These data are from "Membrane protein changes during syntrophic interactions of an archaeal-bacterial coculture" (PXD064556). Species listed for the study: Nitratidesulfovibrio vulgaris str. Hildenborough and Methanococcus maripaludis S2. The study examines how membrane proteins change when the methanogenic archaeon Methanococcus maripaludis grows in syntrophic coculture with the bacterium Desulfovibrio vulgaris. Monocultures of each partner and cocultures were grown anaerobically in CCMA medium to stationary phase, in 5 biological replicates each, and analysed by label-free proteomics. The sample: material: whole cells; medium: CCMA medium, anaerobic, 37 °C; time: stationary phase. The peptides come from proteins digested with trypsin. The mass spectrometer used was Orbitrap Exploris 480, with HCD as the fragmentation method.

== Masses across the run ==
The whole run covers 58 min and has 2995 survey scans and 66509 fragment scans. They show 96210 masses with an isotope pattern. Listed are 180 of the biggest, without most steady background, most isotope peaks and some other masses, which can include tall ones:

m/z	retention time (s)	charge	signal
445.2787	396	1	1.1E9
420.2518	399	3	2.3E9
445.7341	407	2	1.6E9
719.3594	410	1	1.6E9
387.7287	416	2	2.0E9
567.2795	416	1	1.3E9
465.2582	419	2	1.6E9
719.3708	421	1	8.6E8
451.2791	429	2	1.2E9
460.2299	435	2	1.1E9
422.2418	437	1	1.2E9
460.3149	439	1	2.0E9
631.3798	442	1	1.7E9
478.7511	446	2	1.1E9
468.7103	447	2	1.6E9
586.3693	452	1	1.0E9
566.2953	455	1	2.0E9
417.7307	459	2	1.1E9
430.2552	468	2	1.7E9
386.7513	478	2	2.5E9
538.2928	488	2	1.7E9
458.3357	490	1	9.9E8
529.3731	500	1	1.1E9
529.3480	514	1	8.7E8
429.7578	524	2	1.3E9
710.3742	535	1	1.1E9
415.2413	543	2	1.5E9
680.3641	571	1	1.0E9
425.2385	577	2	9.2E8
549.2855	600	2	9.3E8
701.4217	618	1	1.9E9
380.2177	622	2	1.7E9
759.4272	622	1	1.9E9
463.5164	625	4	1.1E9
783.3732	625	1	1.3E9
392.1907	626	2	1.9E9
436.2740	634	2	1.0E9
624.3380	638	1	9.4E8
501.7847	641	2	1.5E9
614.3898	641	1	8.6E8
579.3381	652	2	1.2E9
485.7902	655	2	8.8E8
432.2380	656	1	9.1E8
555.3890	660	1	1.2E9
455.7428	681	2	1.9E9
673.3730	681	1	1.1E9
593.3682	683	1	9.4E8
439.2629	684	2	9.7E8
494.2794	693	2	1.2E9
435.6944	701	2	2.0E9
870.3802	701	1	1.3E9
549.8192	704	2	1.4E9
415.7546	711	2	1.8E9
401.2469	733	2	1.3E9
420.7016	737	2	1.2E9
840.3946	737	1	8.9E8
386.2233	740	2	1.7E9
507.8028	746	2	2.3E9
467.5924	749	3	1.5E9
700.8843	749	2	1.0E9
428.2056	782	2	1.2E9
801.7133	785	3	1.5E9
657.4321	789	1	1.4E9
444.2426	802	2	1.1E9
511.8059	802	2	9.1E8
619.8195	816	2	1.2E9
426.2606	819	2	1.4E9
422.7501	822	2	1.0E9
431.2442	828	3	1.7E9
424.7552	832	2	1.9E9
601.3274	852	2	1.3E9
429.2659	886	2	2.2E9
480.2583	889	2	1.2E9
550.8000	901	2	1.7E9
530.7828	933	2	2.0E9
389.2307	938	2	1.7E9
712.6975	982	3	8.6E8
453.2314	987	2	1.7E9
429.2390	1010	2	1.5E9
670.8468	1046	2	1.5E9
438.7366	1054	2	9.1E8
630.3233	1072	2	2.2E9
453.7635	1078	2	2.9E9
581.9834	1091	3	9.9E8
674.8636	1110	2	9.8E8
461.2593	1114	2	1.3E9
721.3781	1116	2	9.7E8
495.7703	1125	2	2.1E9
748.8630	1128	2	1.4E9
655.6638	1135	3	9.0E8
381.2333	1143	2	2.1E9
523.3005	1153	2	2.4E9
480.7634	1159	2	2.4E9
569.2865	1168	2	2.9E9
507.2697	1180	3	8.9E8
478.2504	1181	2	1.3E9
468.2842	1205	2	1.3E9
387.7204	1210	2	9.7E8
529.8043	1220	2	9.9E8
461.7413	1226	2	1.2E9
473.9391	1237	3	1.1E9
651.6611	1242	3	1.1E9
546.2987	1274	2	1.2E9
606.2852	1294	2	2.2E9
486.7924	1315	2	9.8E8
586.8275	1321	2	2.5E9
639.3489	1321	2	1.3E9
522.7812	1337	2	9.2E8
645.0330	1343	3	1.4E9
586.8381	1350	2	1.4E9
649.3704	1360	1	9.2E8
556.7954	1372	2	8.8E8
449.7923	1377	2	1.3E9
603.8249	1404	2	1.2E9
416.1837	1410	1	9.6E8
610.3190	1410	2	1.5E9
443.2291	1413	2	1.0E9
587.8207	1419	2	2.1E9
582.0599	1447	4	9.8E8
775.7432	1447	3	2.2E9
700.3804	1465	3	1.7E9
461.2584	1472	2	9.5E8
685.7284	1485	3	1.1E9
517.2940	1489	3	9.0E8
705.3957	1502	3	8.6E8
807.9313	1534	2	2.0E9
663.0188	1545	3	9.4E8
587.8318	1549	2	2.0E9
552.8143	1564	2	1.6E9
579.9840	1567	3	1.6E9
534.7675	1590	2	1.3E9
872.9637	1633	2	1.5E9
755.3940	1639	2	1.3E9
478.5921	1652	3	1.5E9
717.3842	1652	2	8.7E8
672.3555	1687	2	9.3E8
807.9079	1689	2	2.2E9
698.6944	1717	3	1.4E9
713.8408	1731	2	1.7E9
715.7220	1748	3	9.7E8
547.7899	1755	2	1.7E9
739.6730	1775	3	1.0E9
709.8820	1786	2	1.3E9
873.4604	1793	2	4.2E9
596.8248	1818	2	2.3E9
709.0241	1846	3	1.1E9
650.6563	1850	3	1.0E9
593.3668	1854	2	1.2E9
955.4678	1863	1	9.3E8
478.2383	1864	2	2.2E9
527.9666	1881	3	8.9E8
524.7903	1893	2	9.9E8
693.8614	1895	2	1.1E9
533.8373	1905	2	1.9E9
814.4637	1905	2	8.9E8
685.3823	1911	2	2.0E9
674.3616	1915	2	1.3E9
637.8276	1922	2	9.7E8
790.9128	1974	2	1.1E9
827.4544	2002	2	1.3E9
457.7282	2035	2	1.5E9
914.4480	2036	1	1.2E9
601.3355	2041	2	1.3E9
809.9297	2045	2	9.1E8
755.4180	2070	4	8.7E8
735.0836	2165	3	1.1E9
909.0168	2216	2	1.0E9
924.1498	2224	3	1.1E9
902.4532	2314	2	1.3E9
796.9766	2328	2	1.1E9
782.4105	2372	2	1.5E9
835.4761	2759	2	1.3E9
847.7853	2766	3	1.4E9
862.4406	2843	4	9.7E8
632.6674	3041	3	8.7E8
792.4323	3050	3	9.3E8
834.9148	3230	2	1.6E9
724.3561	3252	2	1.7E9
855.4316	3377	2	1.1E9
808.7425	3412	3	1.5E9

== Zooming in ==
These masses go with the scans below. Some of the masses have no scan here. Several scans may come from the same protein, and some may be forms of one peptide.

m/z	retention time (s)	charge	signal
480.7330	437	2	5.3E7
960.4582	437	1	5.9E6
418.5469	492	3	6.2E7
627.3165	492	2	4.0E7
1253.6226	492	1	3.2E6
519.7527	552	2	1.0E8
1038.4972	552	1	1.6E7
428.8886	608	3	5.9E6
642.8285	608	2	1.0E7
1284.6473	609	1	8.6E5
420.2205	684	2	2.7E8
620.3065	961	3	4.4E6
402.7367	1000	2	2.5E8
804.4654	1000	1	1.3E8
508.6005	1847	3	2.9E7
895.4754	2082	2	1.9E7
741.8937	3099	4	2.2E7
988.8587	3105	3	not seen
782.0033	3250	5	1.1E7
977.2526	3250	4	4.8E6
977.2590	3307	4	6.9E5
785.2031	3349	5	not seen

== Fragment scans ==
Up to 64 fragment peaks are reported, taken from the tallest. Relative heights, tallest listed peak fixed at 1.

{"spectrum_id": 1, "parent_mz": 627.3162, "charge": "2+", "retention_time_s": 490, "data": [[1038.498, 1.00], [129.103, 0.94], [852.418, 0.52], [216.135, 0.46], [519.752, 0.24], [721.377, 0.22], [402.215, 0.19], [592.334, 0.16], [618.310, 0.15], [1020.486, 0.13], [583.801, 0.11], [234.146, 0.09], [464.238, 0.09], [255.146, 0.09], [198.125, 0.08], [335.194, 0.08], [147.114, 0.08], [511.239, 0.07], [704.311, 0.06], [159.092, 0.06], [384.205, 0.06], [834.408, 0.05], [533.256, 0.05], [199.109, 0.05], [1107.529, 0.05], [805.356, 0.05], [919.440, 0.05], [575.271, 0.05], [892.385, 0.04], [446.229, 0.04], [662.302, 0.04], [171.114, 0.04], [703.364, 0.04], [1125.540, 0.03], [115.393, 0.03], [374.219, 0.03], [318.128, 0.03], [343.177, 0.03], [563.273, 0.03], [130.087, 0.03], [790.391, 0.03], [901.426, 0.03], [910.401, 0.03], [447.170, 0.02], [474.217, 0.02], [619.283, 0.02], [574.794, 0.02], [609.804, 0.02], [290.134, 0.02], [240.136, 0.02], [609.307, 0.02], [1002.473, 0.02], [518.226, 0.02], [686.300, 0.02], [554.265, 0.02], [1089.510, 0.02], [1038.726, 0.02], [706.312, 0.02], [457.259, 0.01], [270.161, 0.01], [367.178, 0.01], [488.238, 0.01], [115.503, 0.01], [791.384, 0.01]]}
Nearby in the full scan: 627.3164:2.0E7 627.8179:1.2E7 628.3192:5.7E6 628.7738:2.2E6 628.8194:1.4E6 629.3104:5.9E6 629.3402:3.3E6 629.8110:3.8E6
Fragment assignments: 147.114: y1 | 234.146: y2 | 335.194: y3 | 464.238: y4 | 592.334: y5 | 721.377: y6 | 852.418: y7 | 1038.498: y8 | 519.752: y8^2 | 583.801: y9^2 | 216.135: b2 | 402.215: b3 | 533.256: b4 | 662.302: b5 | 790.391: b6 | 919.440: b7 | 1020.486: b8 | 1107.529: b9 | 554.265: b9^2 | 129.103: y1-H2O | 130.087: y1-NH3 | 446.229: y4-H2O | 703.364: y6-H2O | 834.408: y7-H2O | 511.239: y8-NH3^2 | 574.794: y9-H2O^2 | 198.125: b2-H2O | 199.109: b2-NH3 | 384.205: b3-H2O | 901.426: b7-H2O | 1002.473: b8-H2O | 1089.510: b9-H2O | 374.219: a3 | 618.310: prec-H2O^2 | 290.134: internal WM-CO | 318.128: internal WM | 447.170: internal WME | 488.238: internal EKET | 575.271: internal KWME | 159.092: Imm-W
Top hit: SKWMEKETSK
Certainty: 0.99
Protein: Glycolate oxidase, subunit GlcD (glcD, Q726S9, Nitratidesulfovibrio vulgaris)

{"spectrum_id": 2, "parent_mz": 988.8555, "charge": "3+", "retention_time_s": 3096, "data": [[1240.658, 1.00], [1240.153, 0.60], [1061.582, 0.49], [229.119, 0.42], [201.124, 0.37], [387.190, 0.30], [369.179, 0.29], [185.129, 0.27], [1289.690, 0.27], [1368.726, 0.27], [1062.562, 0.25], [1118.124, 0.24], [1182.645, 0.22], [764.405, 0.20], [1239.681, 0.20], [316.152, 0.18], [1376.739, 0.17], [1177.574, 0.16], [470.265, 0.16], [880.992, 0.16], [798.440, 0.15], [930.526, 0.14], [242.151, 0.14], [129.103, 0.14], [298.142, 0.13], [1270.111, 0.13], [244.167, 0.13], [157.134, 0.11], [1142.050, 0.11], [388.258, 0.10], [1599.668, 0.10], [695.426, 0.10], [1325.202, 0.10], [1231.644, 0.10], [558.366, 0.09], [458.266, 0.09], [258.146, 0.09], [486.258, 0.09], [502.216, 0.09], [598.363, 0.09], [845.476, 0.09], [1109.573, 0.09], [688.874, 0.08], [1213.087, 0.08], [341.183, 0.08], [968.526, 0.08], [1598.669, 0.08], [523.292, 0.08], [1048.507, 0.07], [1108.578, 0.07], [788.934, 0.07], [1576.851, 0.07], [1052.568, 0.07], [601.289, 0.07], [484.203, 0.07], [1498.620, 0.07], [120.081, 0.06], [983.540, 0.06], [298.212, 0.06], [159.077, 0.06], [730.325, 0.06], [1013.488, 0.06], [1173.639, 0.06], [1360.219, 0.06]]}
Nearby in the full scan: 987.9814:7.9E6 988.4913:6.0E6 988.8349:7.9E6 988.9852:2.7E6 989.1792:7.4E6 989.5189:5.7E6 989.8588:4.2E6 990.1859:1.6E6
Fragment assignments: 388.258: y4 | 558.366: y6 | 695.426: y7 | 968.526: y10 | 1182.645: y12 | 1239.681: y13 | 1376.739: y14 | 688.874: y14^2 | 1576.851: y16 | 788.934: y16^2 | 845.476: y17^2 | 880.992: y18^2 | 930.526: y19^2 | 1061.582: y21^2 | 1118.124: y22^2 | 1240.153: y24^2 | 1289.690: y25^2 | 1325.202: y26^2 | 1368.726: y27^2 | 229.119: b2 | 316.152: b3 | 387.190: b4 | 486.258: b5 | 601.289: b6 | 730.325: b7 | 129.103: y1-H2O | 1052.568: y21-H2O^2 | 1173.639: y23-H2O^2 | 1231.644: y24-NH3^2 | 1360.219: y27-NH3^2 | 298.142: b3-H2O | 369.179: b4-H2O | 201.124: a2 | 458.266: a5 | 157.134: internal AL-CO | 159.077: internal SA | 185.129: internal AL | 242.151: internal GLA | 258.146: internal SAV | 120.081: Imm-F | 1240.658: y24^2 13C
Top hit: VESAVDEIFDVALSLHGTLSGEHGIGLAK
Certainty: 0.99
Protein: Glycolate oxidase, subunit GlcD (glcD, Q726S9, Nitratidesulfovibrio vulgaris)

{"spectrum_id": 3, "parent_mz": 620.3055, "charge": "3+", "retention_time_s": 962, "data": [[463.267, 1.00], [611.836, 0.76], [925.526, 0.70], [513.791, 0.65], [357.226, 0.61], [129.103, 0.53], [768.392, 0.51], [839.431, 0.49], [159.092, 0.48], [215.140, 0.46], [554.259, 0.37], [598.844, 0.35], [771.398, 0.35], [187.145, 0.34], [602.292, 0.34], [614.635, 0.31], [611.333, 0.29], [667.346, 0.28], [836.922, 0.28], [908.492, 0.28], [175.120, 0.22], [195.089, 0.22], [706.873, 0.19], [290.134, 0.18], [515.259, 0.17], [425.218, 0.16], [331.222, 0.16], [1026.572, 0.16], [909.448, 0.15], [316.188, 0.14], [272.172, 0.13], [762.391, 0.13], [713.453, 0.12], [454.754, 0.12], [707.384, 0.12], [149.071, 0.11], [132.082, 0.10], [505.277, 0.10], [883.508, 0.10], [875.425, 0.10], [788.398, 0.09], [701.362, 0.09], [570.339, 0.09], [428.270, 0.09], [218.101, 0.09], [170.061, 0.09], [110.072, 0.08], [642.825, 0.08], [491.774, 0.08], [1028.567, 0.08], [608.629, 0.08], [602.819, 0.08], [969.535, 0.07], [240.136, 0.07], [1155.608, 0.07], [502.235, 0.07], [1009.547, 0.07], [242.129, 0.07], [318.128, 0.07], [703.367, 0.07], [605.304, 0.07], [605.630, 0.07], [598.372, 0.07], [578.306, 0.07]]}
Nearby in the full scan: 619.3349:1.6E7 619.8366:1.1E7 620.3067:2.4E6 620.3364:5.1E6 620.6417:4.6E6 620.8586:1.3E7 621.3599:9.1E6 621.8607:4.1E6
Fragment assignments: 175.120: y1 | 425.218: y3 | 554.259: y4 | 667.346: y5 | 768.392: y6 | 839.431: y7 | 1155.608: y10 | 578.306: y10^2 | 642.825: y11^2 | 706.873: y12^2 | 771.398: y13^2 | 836.922: y14^2 | 318.128: b2 | 762.391: y13-H2O^2 | 502.235: b8-NH3^2 | 290.134: a2 | 614.635: prec-NH3^3 | 159.092: Imm-W
Top hit: WMEKETSKATIEYSR
Certainty: 0.99
Protein: Glycolate oxidase, subunit GlcD (glcD, Q726S9, Nitratidesulfovibrio vulgaris)

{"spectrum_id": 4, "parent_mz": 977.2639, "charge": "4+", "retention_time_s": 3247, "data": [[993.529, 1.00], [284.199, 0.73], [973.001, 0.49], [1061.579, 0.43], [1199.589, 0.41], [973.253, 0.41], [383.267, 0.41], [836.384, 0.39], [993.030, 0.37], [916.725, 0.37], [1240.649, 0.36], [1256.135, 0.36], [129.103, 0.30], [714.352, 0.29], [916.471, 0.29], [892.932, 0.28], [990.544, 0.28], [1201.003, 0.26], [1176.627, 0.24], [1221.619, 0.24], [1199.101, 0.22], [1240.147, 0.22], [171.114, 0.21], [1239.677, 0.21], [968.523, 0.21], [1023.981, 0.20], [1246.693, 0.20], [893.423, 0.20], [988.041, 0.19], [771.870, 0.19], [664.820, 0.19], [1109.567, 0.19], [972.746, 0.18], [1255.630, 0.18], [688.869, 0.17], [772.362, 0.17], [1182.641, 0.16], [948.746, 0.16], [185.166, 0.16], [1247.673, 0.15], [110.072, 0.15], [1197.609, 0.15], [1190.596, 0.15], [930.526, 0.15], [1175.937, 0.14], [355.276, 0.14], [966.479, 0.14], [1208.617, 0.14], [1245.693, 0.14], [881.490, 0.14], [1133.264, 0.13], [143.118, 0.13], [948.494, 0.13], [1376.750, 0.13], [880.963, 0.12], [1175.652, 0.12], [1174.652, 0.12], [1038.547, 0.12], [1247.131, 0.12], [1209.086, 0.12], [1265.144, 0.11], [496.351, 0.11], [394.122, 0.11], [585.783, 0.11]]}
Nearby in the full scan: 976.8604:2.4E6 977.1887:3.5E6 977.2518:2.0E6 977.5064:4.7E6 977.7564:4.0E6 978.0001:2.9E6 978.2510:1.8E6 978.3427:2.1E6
Compared with scan 2, the neutral mass is about 941.48 Da heavier. Shared peaks include that scan's y10, y12, y13, y14, y14^2, y19^2, y21^2 and y24^2.
Fragment assignments: 881.490: y9 | 968.523: y10 | 1182.641: y12 | 1239.677: y13 | 1376.750: y14 | 688.869: y14^2 | 930.526: y19^2 | 988.041: y20^2 | 1061.579: y21^2 | 1240.147: y24^2 | 1175.937: y33^3 | 1221.619: y34^3 | 916.471: y34^4 | 948.494: y35^4 | 585.783: b9^2 | 664.820: b11^2 | 714.352: b12^2 | 771.870: b13^2 | 836.384: b14^2 | 892.932: b15^2 | 966.479: b16^2 | 1023.981: b17^2 | 1209.086: b21^2 | 129.103: y1-H2O | 972.746: prec-H2O^4 | 973.001: prec-NH3^4 | 284.199: internal VAL | 110.072: Imm-H | 916.725: y34^4 13C | 948.746: y35^4 13C | 973.253: prec-NH3^4 13C | 1240.649: y24^2 13C
Top hit: DKHEFERVESAVDEIFDVALSLHGTLSGEHGIGLAK
Certainty: 0.90
Protein: Glycolate oxidase, subunit GlcD (glcD, Q726S9, Nitratidesulfovibrio vulgaris)

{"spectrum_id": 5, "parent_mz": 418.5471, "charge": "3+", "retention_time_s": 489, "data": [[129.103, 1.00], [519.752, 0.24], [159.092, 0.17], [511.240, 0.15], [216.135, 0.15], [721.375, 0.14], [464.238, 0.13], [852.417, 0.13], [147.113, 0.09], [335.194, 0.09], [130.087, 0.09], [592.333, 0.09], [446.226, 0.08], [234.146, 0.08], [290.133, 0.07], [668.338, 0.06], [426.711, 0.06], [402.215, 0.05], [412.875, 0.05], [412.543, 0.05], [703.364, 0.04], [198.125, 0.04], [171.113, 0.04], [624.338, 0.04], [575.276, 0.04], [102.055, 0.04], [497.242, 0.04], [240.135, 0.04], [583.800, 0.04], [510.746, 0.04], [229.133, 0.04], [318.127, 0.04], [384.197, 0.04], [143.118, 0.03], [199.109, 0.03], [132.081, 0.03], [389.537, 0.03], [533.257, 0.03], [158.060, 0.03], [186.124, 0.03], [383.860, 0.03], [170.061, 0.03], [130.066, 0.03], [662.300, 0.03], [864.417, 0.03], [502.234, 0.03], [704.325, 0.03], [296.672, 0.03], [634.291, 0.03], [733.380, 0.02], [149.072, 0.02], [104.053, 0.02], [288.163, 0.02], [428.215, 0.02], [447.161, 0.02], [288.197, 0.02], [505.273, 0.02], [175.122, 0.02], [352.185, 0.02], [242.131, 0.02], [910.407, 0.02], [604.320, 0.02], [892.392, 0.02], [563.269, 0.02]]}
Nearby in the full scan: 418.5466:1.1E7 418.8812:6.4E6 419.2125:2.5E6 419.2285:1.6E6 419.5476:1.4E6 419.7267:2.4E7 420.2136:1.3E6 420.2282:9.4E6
The same neutral mass as scan 1, at another charge and at about the same time. The peaks in common include that scan's y2, y3, y4, y5, y6, y7, y8^2 and y9^2.
Fragment assignments: 147.113: y1 | 234.146: y2 | 335.194: y3 | 464.238: y4 | 592.333: y5 | 296.672: y5^2 | 721.375: y6 | 852.417: y7 | 426.711: y7^2 | 519.752: y8^2 | 583.800: y9^2 | 389.537: y9^3 | 216.135: b2 | 402.215: b3 | 533.257: b4 | 662.300: b5 | 510.746: b8^2 | 129.103: y1-H2O | 130.087: y1-NH3 | 446.226: y4-H2O | 703.364: y6-H2O | 352.185: y6-H2O^2 | 511.240: y8-NH3^2 | 198.125: b2-H2O | 199.109: b2-NH3 | 502.234: b8-NH3^2 | 412.543: prec-H2O^3 | 412.875: prec-NH3^3 | 290.133: internal WM-CO | 318.127: internal WM | 102.055: Imm-E | 104.053: Imm-M
Top hit: SKWMEKETSK
Certainty: 0.99
Protein: Glycolate oxidase, subunit GlcD (glcD, Q726S9, Nitratidesulfovibrio vulgaris)

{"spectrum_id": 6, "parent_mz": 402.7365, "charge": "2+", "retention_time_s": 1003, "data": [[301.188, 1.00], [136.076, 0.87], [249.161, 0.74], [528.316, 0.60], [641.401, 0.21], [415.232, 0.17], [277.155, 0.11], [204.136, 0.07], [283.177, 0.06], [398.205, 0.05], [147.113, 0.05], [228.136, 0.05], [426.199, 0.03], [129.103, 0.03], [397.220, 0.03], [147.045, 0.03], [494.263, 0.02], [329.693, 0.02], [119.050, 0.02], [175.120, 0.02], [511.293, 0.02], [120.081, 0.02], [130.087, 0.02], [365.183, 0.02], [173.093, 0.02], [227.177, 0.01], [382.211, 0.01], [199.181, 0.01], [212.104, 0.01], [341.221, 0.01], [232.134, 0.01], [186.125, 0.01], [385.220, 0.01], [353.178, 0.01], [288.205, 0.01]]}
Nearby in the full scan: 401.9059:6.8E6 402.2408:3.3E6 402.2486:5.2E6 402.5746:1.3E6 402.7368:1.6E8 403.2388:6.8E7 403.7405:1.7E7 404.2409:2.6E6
Fragment assignments: 147.113: y1 | 204.136: y2 | 301.188: y3 | 415.232: y4 | 528.316: y5 | 641.401: y6 | 277.155: b2 | 129.103: y1-H2O | 130.087: y1-NH3 | 186.125: y2-H2O | 283.177: y3-H2O | 397.220: y4-H2O | 398.205: y4-NH3 | 511.293: y5-NH3 | 249.161: a2 | 199.181: internal IL-CO | 212.104: internal NP | 227.177: internal IL | 228.136: internal LN | 341.221: internal ILN | 382.211: internal LNPG | 136.076: Imm-Y
Top hit: YILNPGK
Certainty: 0.99
Protein: Glycolate oxidase, subunit GlcD (glcD, Q726S9, Nitratidesulfovibrio vulgaris)

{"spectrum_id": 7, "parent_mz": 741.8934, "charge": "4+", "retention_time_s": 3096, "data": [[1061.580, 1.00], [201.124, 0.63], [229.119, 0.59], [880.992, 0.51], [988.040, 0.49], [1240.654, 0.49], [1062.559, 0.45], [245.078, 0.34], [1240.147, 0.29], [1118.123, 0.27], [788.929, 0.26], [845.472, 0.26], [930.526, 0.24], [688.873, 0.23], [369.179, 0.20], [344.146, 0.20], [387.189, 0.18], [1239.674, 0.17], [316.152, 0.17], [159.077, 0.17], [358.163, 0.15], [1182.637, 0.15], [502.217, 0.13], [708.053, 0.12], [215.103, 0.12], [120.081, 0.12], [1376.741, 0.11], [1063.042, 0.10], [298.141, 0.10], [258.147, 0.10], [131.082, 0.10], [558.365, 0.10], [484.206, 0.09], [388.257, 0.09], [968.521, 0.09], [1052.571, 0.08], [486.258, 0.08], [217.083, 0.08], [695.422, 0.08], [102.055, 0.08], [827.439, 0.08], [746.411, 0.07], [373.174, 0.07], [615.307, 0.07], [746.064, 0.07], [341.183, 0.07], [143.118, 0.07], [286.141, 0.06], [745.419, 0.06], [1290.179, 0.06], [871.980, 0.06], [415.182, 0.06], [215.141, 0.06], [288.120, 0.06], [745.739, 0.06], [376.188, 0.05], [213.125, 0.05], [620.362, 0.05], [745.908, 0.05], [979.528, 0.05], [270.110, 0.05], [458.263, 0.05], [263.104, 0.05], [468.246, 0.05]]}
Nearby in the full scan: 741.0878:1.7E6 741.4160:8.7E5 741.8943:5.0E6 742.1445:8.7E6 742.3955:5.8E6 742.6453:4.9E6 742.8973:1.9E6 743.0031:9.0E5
The same neutral mass as scan 2, in a different charge state and at about the same time. Shared peaks include that scan's y14^2, y16^2, y17^2, y18^2, y19^2, y21^2, y22^2 and y24^2.
Fragment assignments: 388.257: y4 | 558.365: y6 | 695.422: y7 | 968.521: y10 | 1239.674: y13 | 1376.741: y14 | 688.873: y14^2 | 745.419: y15^2 | 788.929: y16^2 | 845.472: y17^2 | 880.992: y18^2 | 930.526: y19^2 | 988.040: y20^2 | 1061.580: y21^2 | 708.053: y21^3 | 1118.123: y22^2 | 745.739: y22^3 | 1240.147: y24^2 | 229.119: b2 | 316.152: b3 | 387.189: b4 | 486.258: b5 | 871.980: y18-H2O^2 | 979.528: y20-NH3^2 | 1052.571: y21-H2O^2 | 298.141: b3-H2O | 369.179: b4-H2O | 468.246: b5-H2O | 201.124: a2 | 458.263: a5 | 131.082: internal SA-CO | 159.077: internal SA | 215.103: internal VD | 215.141: internal TL | 217.083: internal ES | 245.078: internal DE | 258.147: internal SAV | 263.104: internal FD | 270.110: internal ESA-H2O | 286.141: internal AVD | 288.120: internal ESA | 344.146: internal VDE | 358.163: internal DEI | 373.174: internal SAVD | 376.188: internal IFD | 415.182: internal AVDE | 102.055: Imm-E | 120.081: Imm-F | 1240.654: y24^2 13C
Top hit: VESAVDEIFDVALSLHGTLSGEHGIGLAK
Certainty: 0.99
Protein: Glycolate oxidase, subunit GlcD (glcD, Q726S9, Nitratidesulfovibrio vulgaris)

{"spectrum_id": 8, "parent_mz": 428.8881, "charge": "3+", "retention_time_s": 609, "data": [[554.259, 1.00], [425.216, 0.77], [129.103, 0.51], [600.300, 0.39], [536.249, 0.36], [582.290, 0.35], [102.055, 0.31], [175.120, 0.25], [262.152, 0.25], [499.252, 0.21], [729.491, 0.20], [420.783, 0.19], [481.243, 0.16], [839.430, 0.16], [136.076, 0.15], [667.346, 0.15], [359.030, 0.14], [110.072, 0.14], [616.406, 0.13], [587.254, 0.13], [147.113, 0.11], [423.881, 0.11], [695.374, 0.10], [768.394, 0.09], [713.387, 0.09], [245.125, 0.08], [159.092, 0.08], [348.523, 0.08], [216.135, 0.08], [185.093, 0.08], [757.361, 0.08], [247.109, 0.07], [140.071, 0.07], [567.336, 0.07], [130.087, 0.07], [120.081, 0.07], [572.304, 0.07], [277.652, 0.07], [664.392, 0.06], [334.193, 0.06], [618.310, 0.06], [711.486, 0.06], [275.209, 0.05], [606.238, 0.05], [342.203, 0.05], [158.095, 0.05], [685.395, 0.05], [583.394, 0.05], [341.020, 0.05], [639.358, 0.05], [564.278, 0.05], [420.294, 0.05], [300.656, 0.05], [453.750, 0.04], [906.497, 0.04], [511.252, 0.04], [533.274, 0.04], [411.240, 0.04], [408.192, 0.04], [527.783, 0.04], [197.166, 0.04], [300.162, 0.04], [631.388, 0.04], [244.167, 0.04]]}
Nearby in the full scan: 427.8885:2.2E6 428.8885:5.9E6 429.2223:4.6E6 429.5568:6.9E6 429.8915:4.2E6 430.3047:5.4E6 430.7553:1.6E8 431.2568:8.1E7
Against scan 3, the neutral mass is about 574.25 Da lighter. Shared peaks include scan 3's y1, y3, y4, y5, y6 and y7.
Fragment assignments: 175.120: y1 | 262.152: y2 | 425.216: y3 | 554.259: y4 | 667.346: y5 | 768.394: y6 | 839.430: y7 | 527.783: y9^2 | 618.310: b6 | 158.095: y1-NH3 | 245.125: y2-NH3 | 408.192: y3-NH3 | 536.249: y4-H2O | 499.252: b5-H2O | 600.300: b6-H2O | 300.656: b6-H2O^2 | 713.387: b7-H2O | 102.055: a1 | 216.135: internal SK | 136.076: Imm-Y
Top hit: ETSKATIEYSR
Certainty: 0.99
Protein: Glycolate oxidase, subunit GlcD (glcD, Q726S9, Nitratidesulfovibrio vulgaris)

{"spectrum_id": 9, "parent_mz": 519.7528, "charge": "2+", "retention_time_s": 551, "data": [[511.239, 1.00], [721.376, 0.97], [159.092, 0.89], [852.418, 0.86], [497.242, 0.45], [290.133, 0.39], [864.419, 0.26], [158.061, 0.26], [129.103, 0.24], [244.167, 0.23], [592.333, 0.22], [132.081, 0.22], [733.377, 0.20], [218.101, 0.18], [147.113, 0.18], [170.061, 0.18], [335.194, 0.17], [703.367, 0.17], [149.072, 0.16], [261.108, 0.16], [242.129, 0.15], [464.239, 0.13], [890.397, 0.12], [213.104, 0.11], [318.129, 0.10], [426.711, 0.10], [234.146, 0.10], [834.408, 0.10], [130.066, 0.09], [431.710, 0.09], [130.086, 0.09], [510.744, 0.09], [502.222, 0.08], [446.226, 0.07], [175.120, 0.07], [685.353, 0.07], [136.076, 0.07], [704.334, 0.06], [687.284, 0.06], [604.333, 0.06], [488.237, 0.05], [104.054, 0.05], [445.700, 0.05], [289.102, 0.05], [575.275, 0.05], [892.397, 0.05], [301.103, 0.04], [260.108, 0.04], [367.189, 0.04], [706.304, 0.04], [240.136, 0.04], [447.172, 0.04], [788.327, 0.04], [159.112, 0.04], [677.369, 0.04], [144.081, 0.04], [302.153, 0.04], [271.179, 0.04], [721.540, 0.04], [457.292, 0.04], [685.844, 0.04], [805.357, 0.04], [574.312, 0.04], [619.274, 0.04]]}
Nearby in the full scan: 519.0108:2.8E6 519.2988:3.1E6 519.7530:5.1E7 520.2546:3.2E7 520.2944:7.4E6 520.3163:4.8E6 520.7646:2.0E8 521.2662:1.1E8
Compared with scan 1, the neutral mass is about 215.13 Da lighter. The peaks in common include that scan's y1, y2, y3, y4, y5, y6 and y7. Shifted by that mass: scan 1's b4 to 318.129 (b2 here), b5 to 447.172 (b3 here), b8 to 805.357 (b6 here), b9 to 892.397 (b7 here).
Fragment assignments: 147.113: y1 | 234.146: y2 | 335.194: y3 | 464.239: y4 | 592.333: y5 | 721.376: y6 | 852.418: y7 | 426.711: y7^2 | 318.129: b2 | 447.172: b3 | 805.357: b6 | 892.397: b7 | 129.103: y1-H2O | 130.086: y1-NH3 | 446.226: y4-H2O | 703.367: y6-H2O | 834.408: y7-H2O | 687.284: b5-NH3 | 788.327: b6-NH3 | 290.133: a2 | 510.744: prec-H2O^2 | 511.239: prec-NH3^2 | 488.237: internal EKET | 104.054: Imm-M | 159.092: Imm-W
Top hit: WMEKETSK
Certainty: 0.99
Protein: Glycolate oxidase, subunit GlcD (glcD, Q726S9, Nitratidesulfovibrio vulgaris)

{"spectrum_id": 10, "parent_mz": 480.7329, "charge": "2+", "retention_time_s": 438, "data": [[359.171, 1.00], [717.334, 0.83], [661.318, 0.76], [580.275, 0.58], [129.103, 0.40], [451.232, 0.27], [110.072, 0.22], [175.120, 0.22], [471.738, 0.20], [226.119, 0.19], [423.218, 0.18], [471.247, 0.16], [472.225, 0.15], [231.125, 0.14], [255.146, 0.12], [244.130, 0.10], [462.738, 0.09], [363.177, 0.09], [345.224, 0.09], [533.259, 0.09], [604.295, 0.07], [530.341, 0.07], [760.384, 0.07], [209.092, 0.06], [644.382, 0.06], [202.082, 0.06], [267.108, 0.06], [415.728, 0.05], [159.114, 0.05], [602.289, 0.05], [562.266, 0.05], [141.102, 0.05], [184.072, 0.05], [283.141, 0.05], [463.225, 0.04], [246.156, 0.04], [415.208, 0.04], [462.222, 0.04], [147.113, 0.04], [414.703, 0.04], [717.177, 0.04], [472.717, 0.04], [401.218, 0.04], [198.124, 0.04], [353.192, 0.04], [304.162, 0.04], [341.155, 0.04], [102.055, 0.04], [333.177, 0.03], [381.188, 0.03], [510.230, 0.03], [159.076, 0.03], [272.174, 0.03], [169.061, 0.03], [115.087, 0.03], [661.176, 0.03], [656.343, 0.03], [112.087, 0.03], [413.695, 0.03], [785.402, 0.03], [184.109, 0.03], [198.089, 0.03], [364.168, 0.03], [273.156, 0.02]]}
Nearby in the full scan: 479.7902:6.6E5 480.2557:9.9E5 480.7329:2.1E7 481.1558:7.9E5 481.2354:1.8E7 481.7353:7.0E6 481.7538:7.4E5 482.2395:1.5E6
Fragment assignments: 175.120: y1 | 304.162: y2 | 451.232: y3 | 580.275: y4 | 717.334: y5 | 359.171: y5^2 | 423.218: y6^2 | 244.130: b2 | 381.188: b3 | 510.230: b4 | 562.266: y4-H2O | 414.703: y6-NH3^2 | 226.119: b2-H2O | 363.177: b3-H2O | 353.192: a3 | 267.108: internal HE | 102.055: Imm-E | 110.072: Imm-H | 112.087: Imm-R-NH3 | 415.208: y6-NH3^2 13C
Top hit: DKHEFER
Certainty: 0.99
Protein: Glycolate oxidase, subunit GlcD (glcD, Q726S9, Nitratidesulfovibrio vulgaris)

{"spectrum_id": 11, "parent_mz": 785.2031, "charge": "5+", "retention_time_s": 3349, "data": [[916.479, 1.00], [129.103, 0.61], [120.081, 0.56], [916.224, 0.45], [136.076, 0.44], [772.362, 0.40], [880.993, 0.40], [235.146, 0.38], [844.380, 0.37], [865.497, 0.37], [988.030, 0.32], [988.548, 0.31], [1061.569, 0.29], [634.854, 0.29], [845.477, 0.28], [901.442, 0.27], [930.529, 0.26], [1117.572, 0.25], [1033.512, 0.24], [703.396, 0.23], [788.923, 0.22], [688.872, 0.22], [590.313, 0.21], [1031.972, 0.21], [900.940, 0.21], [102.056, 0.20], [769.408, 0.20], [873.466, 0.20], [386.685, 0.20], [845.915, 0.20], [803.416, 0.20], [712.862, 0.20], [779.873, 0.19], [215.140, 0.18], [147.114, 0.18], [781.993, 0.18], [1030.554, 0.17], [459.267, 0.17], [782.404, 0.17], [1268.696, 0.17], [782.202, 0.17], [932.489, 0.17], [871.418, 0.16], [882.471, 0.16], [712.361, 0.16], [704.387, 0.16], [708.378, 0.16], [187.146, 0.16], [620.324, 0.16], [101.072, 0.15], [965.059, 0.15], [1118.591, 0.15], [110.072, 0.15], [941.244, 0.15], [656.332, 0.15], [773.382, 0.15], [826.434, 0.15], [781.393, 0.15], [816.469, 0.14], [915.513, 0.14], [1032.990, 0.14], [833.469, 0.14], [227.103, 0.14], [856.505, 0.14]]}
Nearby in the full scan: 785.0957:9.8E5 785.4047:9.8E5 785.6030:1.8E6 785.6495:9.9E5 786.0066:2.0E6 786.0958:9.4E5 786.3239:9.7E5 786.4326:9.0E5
Fragment assignments: 147.114: y1 | 688.872: y14^2 | 788.923: y16^2 | 845.477: y17^2 | 880.993: y18^2 | 930.529: y19^2 | 988.030: y20^2 | 1061.569: y21^2 | 779.873: b13^2 | 844.380: b14^2 | 900.940: b15^2 | 1031.972: b17^2 | 1033.512: b28^3 | 129.103: y1-H2O | 227.103: b2-NH3 | 102.056: Imm-E | 110.072: Imm-H | 120.081: Imm-F | 901.442: b15^2 13C
Top hit: DKH(+15.99)EFERVESAVDEIFDVALSLHGTLSGEHGIGLAK
Certainty: 0.30
Protein: Glycolate oxidase, subunit GlcD (glcD, Q726S9, Nitratidesulfovibrio vulgaris), if the peptide is right

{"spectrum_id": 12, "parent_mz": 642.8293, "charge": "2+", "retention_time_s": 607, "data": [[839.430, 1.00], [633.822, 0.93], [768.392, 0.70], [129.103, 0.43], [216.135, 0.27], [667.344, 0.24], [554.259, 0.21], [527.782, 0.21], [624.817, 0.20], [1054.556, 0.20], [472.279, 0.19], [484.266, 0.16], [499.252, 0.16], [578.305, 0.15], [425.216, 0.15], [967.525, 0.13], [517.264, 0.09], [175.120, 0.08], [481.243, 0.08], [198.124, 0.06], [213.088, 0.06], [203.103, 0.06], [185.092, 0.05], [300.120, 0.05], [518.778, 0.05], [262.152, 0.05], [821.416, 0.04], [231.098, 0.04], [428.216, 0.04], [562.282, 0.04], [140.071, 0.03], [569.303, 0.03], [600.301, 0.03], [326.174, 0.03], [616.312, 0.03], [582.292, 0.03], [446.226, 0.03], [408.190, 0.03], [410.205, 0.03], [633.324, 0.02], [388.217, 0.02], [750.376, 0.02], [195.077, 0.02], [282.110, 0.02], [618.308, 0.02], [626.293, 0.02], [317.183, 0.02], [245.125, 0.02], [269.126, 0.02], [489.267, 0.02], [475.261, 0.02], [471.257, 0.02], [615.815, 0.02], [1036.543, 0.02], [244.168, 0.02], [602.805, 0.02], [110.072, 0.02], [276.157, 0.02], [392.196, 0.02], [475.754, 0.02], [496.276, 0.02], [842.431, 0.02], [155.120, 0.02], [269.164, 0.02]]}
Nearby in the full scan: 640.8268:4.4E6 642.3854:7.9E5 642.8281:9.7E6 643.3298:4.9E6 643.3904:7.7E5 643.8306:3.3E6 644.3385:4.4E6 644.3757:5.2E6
Same neutral mass as scan 8, at another charge and at about the same time. Recurring here: scan 8's y1, y2, y3, y4, y5, y6, y7 and y9^2.
Fragment assignments: 175.120: y1 | 262.152: y2 | 425.216: y3 | 554.259: y4 | 667.344: y5 | 768.392: y6 | 839.430: y7 | 967.525: y8 | 484.266: y8^2 | 1054.556: y9 | 527.782: y9^2 | 578.305: y10^2 | 231.098: b2 | 446.226: b4 | 517.264: b5 | 618.308: b6 | 245.125: y2-NH3 | 408.190: y3-NH3 | 750.376: y6-H2O | 821.416: y7-H2O | 475.261: y8-H2O^2 | 475.754: y8-NH3^2 | 1036.543: y9-H2O | 518.778: y9-H2O^2 | 569.303: y10-H2O^2 | 213.088: b2-H2O | 300.120: b3-H2O | 428.216: b4-H2O | 499.252: b5-H2O | 600.301: b6-H2O | 842.431: b8-H2O | 203.103: a2 | 489.267: a5 | 633.822: prec-H2O^2 | 198.124: internal SK-H2O | 216.135: internal SK | 317.183: internal TSK
Top hit: ETSKATIEYSR
Certainty: 0.99
Protein: Glycolate oxidase, subunit GlcD (glcD, Q726S9, Nitratidesulfovibrio vulgaris)

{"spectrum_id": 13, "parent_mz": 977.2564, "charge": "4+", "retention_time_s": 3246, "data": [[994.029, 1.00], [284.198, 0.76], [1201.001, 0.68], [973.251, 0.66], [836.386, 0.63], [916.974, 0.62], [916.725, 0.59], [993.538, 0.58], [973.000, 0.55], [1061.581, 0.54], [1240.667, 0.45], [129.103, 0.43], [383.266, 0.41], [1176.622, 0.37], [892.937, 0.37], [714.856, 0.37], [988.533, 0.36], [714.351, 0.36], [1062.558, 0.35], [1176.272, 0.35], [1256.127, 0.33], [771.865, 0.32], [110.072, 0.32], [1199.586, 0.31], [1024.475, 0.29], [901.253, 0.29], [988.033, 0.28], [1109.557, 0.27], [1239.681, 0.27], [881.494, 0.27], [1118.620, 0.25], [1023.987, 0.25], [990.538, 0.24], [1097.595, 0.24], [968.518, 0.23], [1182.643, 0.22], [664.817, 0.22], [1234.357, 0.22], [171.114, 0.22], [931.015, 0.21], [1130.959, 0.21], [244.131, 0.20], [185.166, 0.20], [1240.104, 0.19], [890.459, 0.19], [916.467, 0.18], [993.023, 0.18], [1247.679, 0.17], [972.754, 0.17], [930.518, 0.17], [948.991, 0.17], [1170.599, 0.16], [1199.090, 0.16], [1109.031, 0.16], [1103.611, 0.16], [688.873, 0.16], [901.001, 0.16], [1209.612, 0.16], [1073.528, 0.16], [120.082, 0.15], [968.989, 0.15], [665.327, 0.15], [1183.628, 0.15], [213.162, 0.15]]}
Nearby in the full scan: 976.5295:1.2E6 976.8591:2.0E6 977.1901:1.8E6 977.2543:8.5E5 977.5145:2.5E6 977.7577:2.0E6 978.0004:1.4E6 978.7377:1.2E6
Same precursor as scan 4 and at about the same time. Recurring here: that scan's y10, y12, y13, y14^2, y19^2, y20^2, y21^2 and y34^4.
Fragment assignments: 881.494: y9 | 968.518: y10 | 1182.643: y12 | 1239.681: y13 | 688.873: y14^2 | 930.518: y19^2 | 988.033: y20^2 | 1061.581: y21^2 | 916.467: y34^4 | 244.131: b2 | 664.817: b11^2 | 714.351: b12^2 | 771.865: b13^2 | 836.386: b14^2 | 892.937: b15^2 | 1023.987: b17^2 | 1073.528: b18^2 | 1109.031: b19^2 | 129.103: y1-H2O | 1024.475: b8-NH3 | 972.754: prec-H2O^4 | 973.000: prec-NH3^4 | 284.198: internal VAL | 110.072: Imm-H | 120.082: Imm-F | 714.856: b12^2 13C | 916.725: y34^4 13C | 916.974: y34^4 13C2 | 931.015: y19^2 13C | 973.251: prec-NH3^4 13C | 988.533: y20^2 13C
Top hit: DKHEFERVESAVDEIFDVALSLHGTLSGEHGIGLAK
Certainty: 0.90
Protein: Glycolate oxidase, subunit GlcD (glcD, Q726S9, Nitratidesulfovibrio vulgaris)

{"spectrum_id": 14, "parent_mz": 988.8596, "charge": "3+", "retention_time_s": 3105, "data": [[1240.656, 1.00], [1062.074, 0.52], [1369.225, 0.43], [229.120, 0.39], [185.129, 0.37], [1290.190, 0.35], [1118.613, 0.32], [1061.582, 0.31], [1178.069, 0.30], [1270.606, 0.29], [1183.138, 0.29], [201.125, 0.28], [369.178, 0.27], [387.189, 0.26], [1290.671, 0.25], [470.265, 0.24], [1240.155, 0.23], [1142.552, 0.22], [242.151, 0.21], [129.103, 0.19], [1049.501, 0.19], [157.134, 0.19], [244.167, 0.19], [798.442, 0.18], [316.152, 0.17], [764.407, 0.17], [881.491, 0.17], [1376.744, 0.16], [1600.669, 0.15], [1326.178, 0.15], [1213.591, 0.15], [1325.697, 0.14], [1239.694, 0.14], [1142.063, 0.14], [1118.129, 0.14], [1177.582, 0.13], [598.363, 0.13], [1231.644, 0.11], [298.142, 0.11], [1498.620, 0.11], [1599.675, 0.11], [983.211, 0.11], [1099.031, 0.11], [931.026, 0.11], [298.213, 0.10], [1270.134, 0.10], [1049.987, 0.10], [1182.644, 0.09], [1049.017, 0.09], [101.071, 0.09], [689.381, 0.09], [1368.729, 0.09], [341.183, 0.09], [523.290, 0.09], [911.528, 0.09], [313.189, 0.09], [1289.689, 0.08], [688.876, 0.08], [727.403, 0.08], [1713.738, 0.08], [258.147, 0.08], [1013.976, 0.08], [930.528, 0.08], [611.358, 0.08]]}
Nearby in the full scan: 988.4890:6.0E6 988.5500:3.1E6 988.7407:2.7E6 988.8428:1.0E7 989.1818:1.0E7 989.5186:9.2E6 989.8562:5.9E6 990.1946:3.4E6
Same precursor as scan 2 and at about the same time. Shared peaks include that scan's y14, y14^2, y19^2, y21^2, y22^2, y24^2, y25^2 and y27^2.
Fragment assignments: 881.491: y9 | 1182.644: y12 | 1239.694: y13 | 1376.744: y14 | 688.876: y14^2 | 930.528: y19^2 | 1061.582: y21^2 | 1118.129: y22^2 | 1240.155: y24^2 | 1289.689: y25^2 | 1368.729: y27^2 | 229.120: b2 | 316.152: b3 | 387.189: b4 | 129.103: y1-H2O | 1231.644: y24-NH3^2 | 298.142: b3-H2O | 369.178: b4-H2O | 201.125: a2 | 242.151: internal GLA | 258.147: internal SAV | 689.381: y14^2 13C | 931.026: y19^2 13C
Top hit: VESAVDEIFDVALSLHGTLSGEHGIGLAK
Certainty: 0.90
Protein: Glycolate oxidase, subunit GlcD (glcD, Q726S9, Nitratidesulfovibrio vulgaris)

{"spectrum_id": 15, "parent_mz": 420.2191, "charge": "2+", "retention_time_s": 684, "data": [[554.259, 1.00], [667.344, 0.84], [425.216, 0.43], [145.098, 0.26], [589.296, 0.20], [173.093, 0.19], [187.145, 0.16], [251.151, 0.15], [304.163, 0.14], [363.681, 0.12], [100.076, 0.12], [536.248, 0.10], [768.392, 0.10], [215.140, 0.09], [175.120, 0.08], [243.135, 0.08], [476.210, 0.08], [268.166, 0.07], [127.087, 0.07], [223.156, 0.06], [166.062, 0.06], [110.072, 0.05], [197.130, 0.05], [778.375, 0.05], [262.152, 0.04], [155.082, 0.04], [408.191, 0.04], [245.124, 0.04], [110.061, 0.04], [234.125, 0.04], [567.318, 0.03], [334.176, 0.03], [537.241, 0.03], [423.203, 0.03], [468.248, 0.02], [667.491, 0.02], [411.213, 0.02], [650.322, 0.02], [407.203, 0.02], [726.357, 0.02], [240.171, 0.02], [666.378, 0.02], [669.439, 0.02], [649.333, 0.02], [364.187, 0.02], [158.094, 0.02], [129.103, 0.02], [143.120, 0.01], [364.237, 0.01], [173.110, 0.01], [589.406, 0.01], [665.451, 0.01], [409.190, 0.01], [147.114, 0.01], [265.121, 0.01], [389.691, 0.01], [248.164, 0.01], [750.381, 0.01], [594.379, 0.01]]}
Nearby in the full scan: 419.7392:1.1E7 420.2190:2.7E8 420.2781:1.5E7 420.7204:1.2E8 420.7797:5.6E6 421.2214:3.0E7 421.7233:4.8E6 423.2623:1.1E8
Relative to scan 8, this peptide measures about 445.22 Da lighter. Shared peaks include that scan's y1, y2, y3, y4, y5 and y6. Shifted by that mass: that scan's b6 to 173.093 (b2 here).
Fragment assignments: 175.120: y1 | 262.152: y2 | 425.216: y3 | 554.259: y4 | 667.344: y5 | 334.176: y5^2 | 768.392: y6 | 173.093: b2 | 158.094: y1-NH3 | 245.124: y2-NH3 | 407.203: y3-H2O | 408.191: y3-NH3 | 536.248: y4-H2O | 649.333: y5-H2O | 650.322: y5-NH3 | 750.381: y6-H2O | 155.082: b2-H2O | 268.166: b3-H2O | 145.098: a2 | 411.213: prec-H2O^2 | 187.145: internal TI-CO | 197.130: internal TI-H2O | 215.140: internal TI | 243.135: internal IE
Top hit: ATIEYSR
Certainty: 0.99
Protein: Glycolate oxidase, subunit GlcD (glcD, Q726S9, Nitratidesulfovibrio vulgaris)

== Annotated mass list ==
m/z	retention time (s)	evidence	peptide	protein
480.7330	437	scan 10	DKHEFER	glcD
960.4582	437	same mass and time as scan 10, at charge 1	DKHEFER	glcD
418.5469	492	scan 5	SKWMEKETSK	glcD
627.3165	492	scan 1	SKWMEKETSK	glcD
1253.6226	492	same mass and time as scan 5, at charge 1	SKWMEKETSK	glcD
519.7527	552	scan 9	WMEKETSK	glcD
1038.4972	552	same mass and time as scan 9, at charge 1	WMEKETSK	glcD
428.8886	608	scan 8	ETSKATIEYSR	glcD
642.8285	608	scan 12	ETSKATIEYSR	glcD
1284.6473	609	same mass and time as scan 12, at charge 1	ETSKATIEYSR	glcD
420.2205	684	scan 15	ATIEYSR	glcD
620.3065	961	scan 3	WMEKETSKATIEYSR	glcD
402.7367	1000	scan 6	YILNPGK	glcD
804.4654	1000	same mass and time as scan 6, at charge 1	YILNPGK	glcD
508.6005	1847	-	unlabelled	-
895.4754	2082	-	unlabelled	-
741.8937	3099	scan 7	VESAVDEIFDVALSLHGTLSGEHGIGLAK	glcD
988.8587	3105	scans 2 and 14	VESAVDEIFDVALSLHGTLSGEHGIGLAK	glcD
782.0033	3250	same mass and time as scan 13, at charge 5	DKHEFERVESAVDEIFDVALSLHGTLSGEHGIGLAK	glcD
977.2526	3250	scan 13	DKHEFERVESAVDEIFDVALSLHGTLSGEHGIGLAK	glcD
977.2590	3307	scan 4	DKHEFERVESAVDEIFDVALSLHGTLSGEHGIGLAK	glcD
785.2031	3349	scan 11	DKH(+15.99)EFERVESAVDEIFDVALSLHGTLSGEHGIGLAK (only a guess)	glcD, if the peptide is right

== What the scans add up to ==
- Scans 1, 2, 3, 4, 5, 6, 7, 8, 9, 10, 12, 13, 14 and 15: 9 peptides of Glycolate oxidase, subunit GlcD (glcD, Q726S9, Nitratidesulfovibrio vulgaris). These scans cover residues 389-441 and 451-457 of its 461 residues. Scan 11 may belong here too.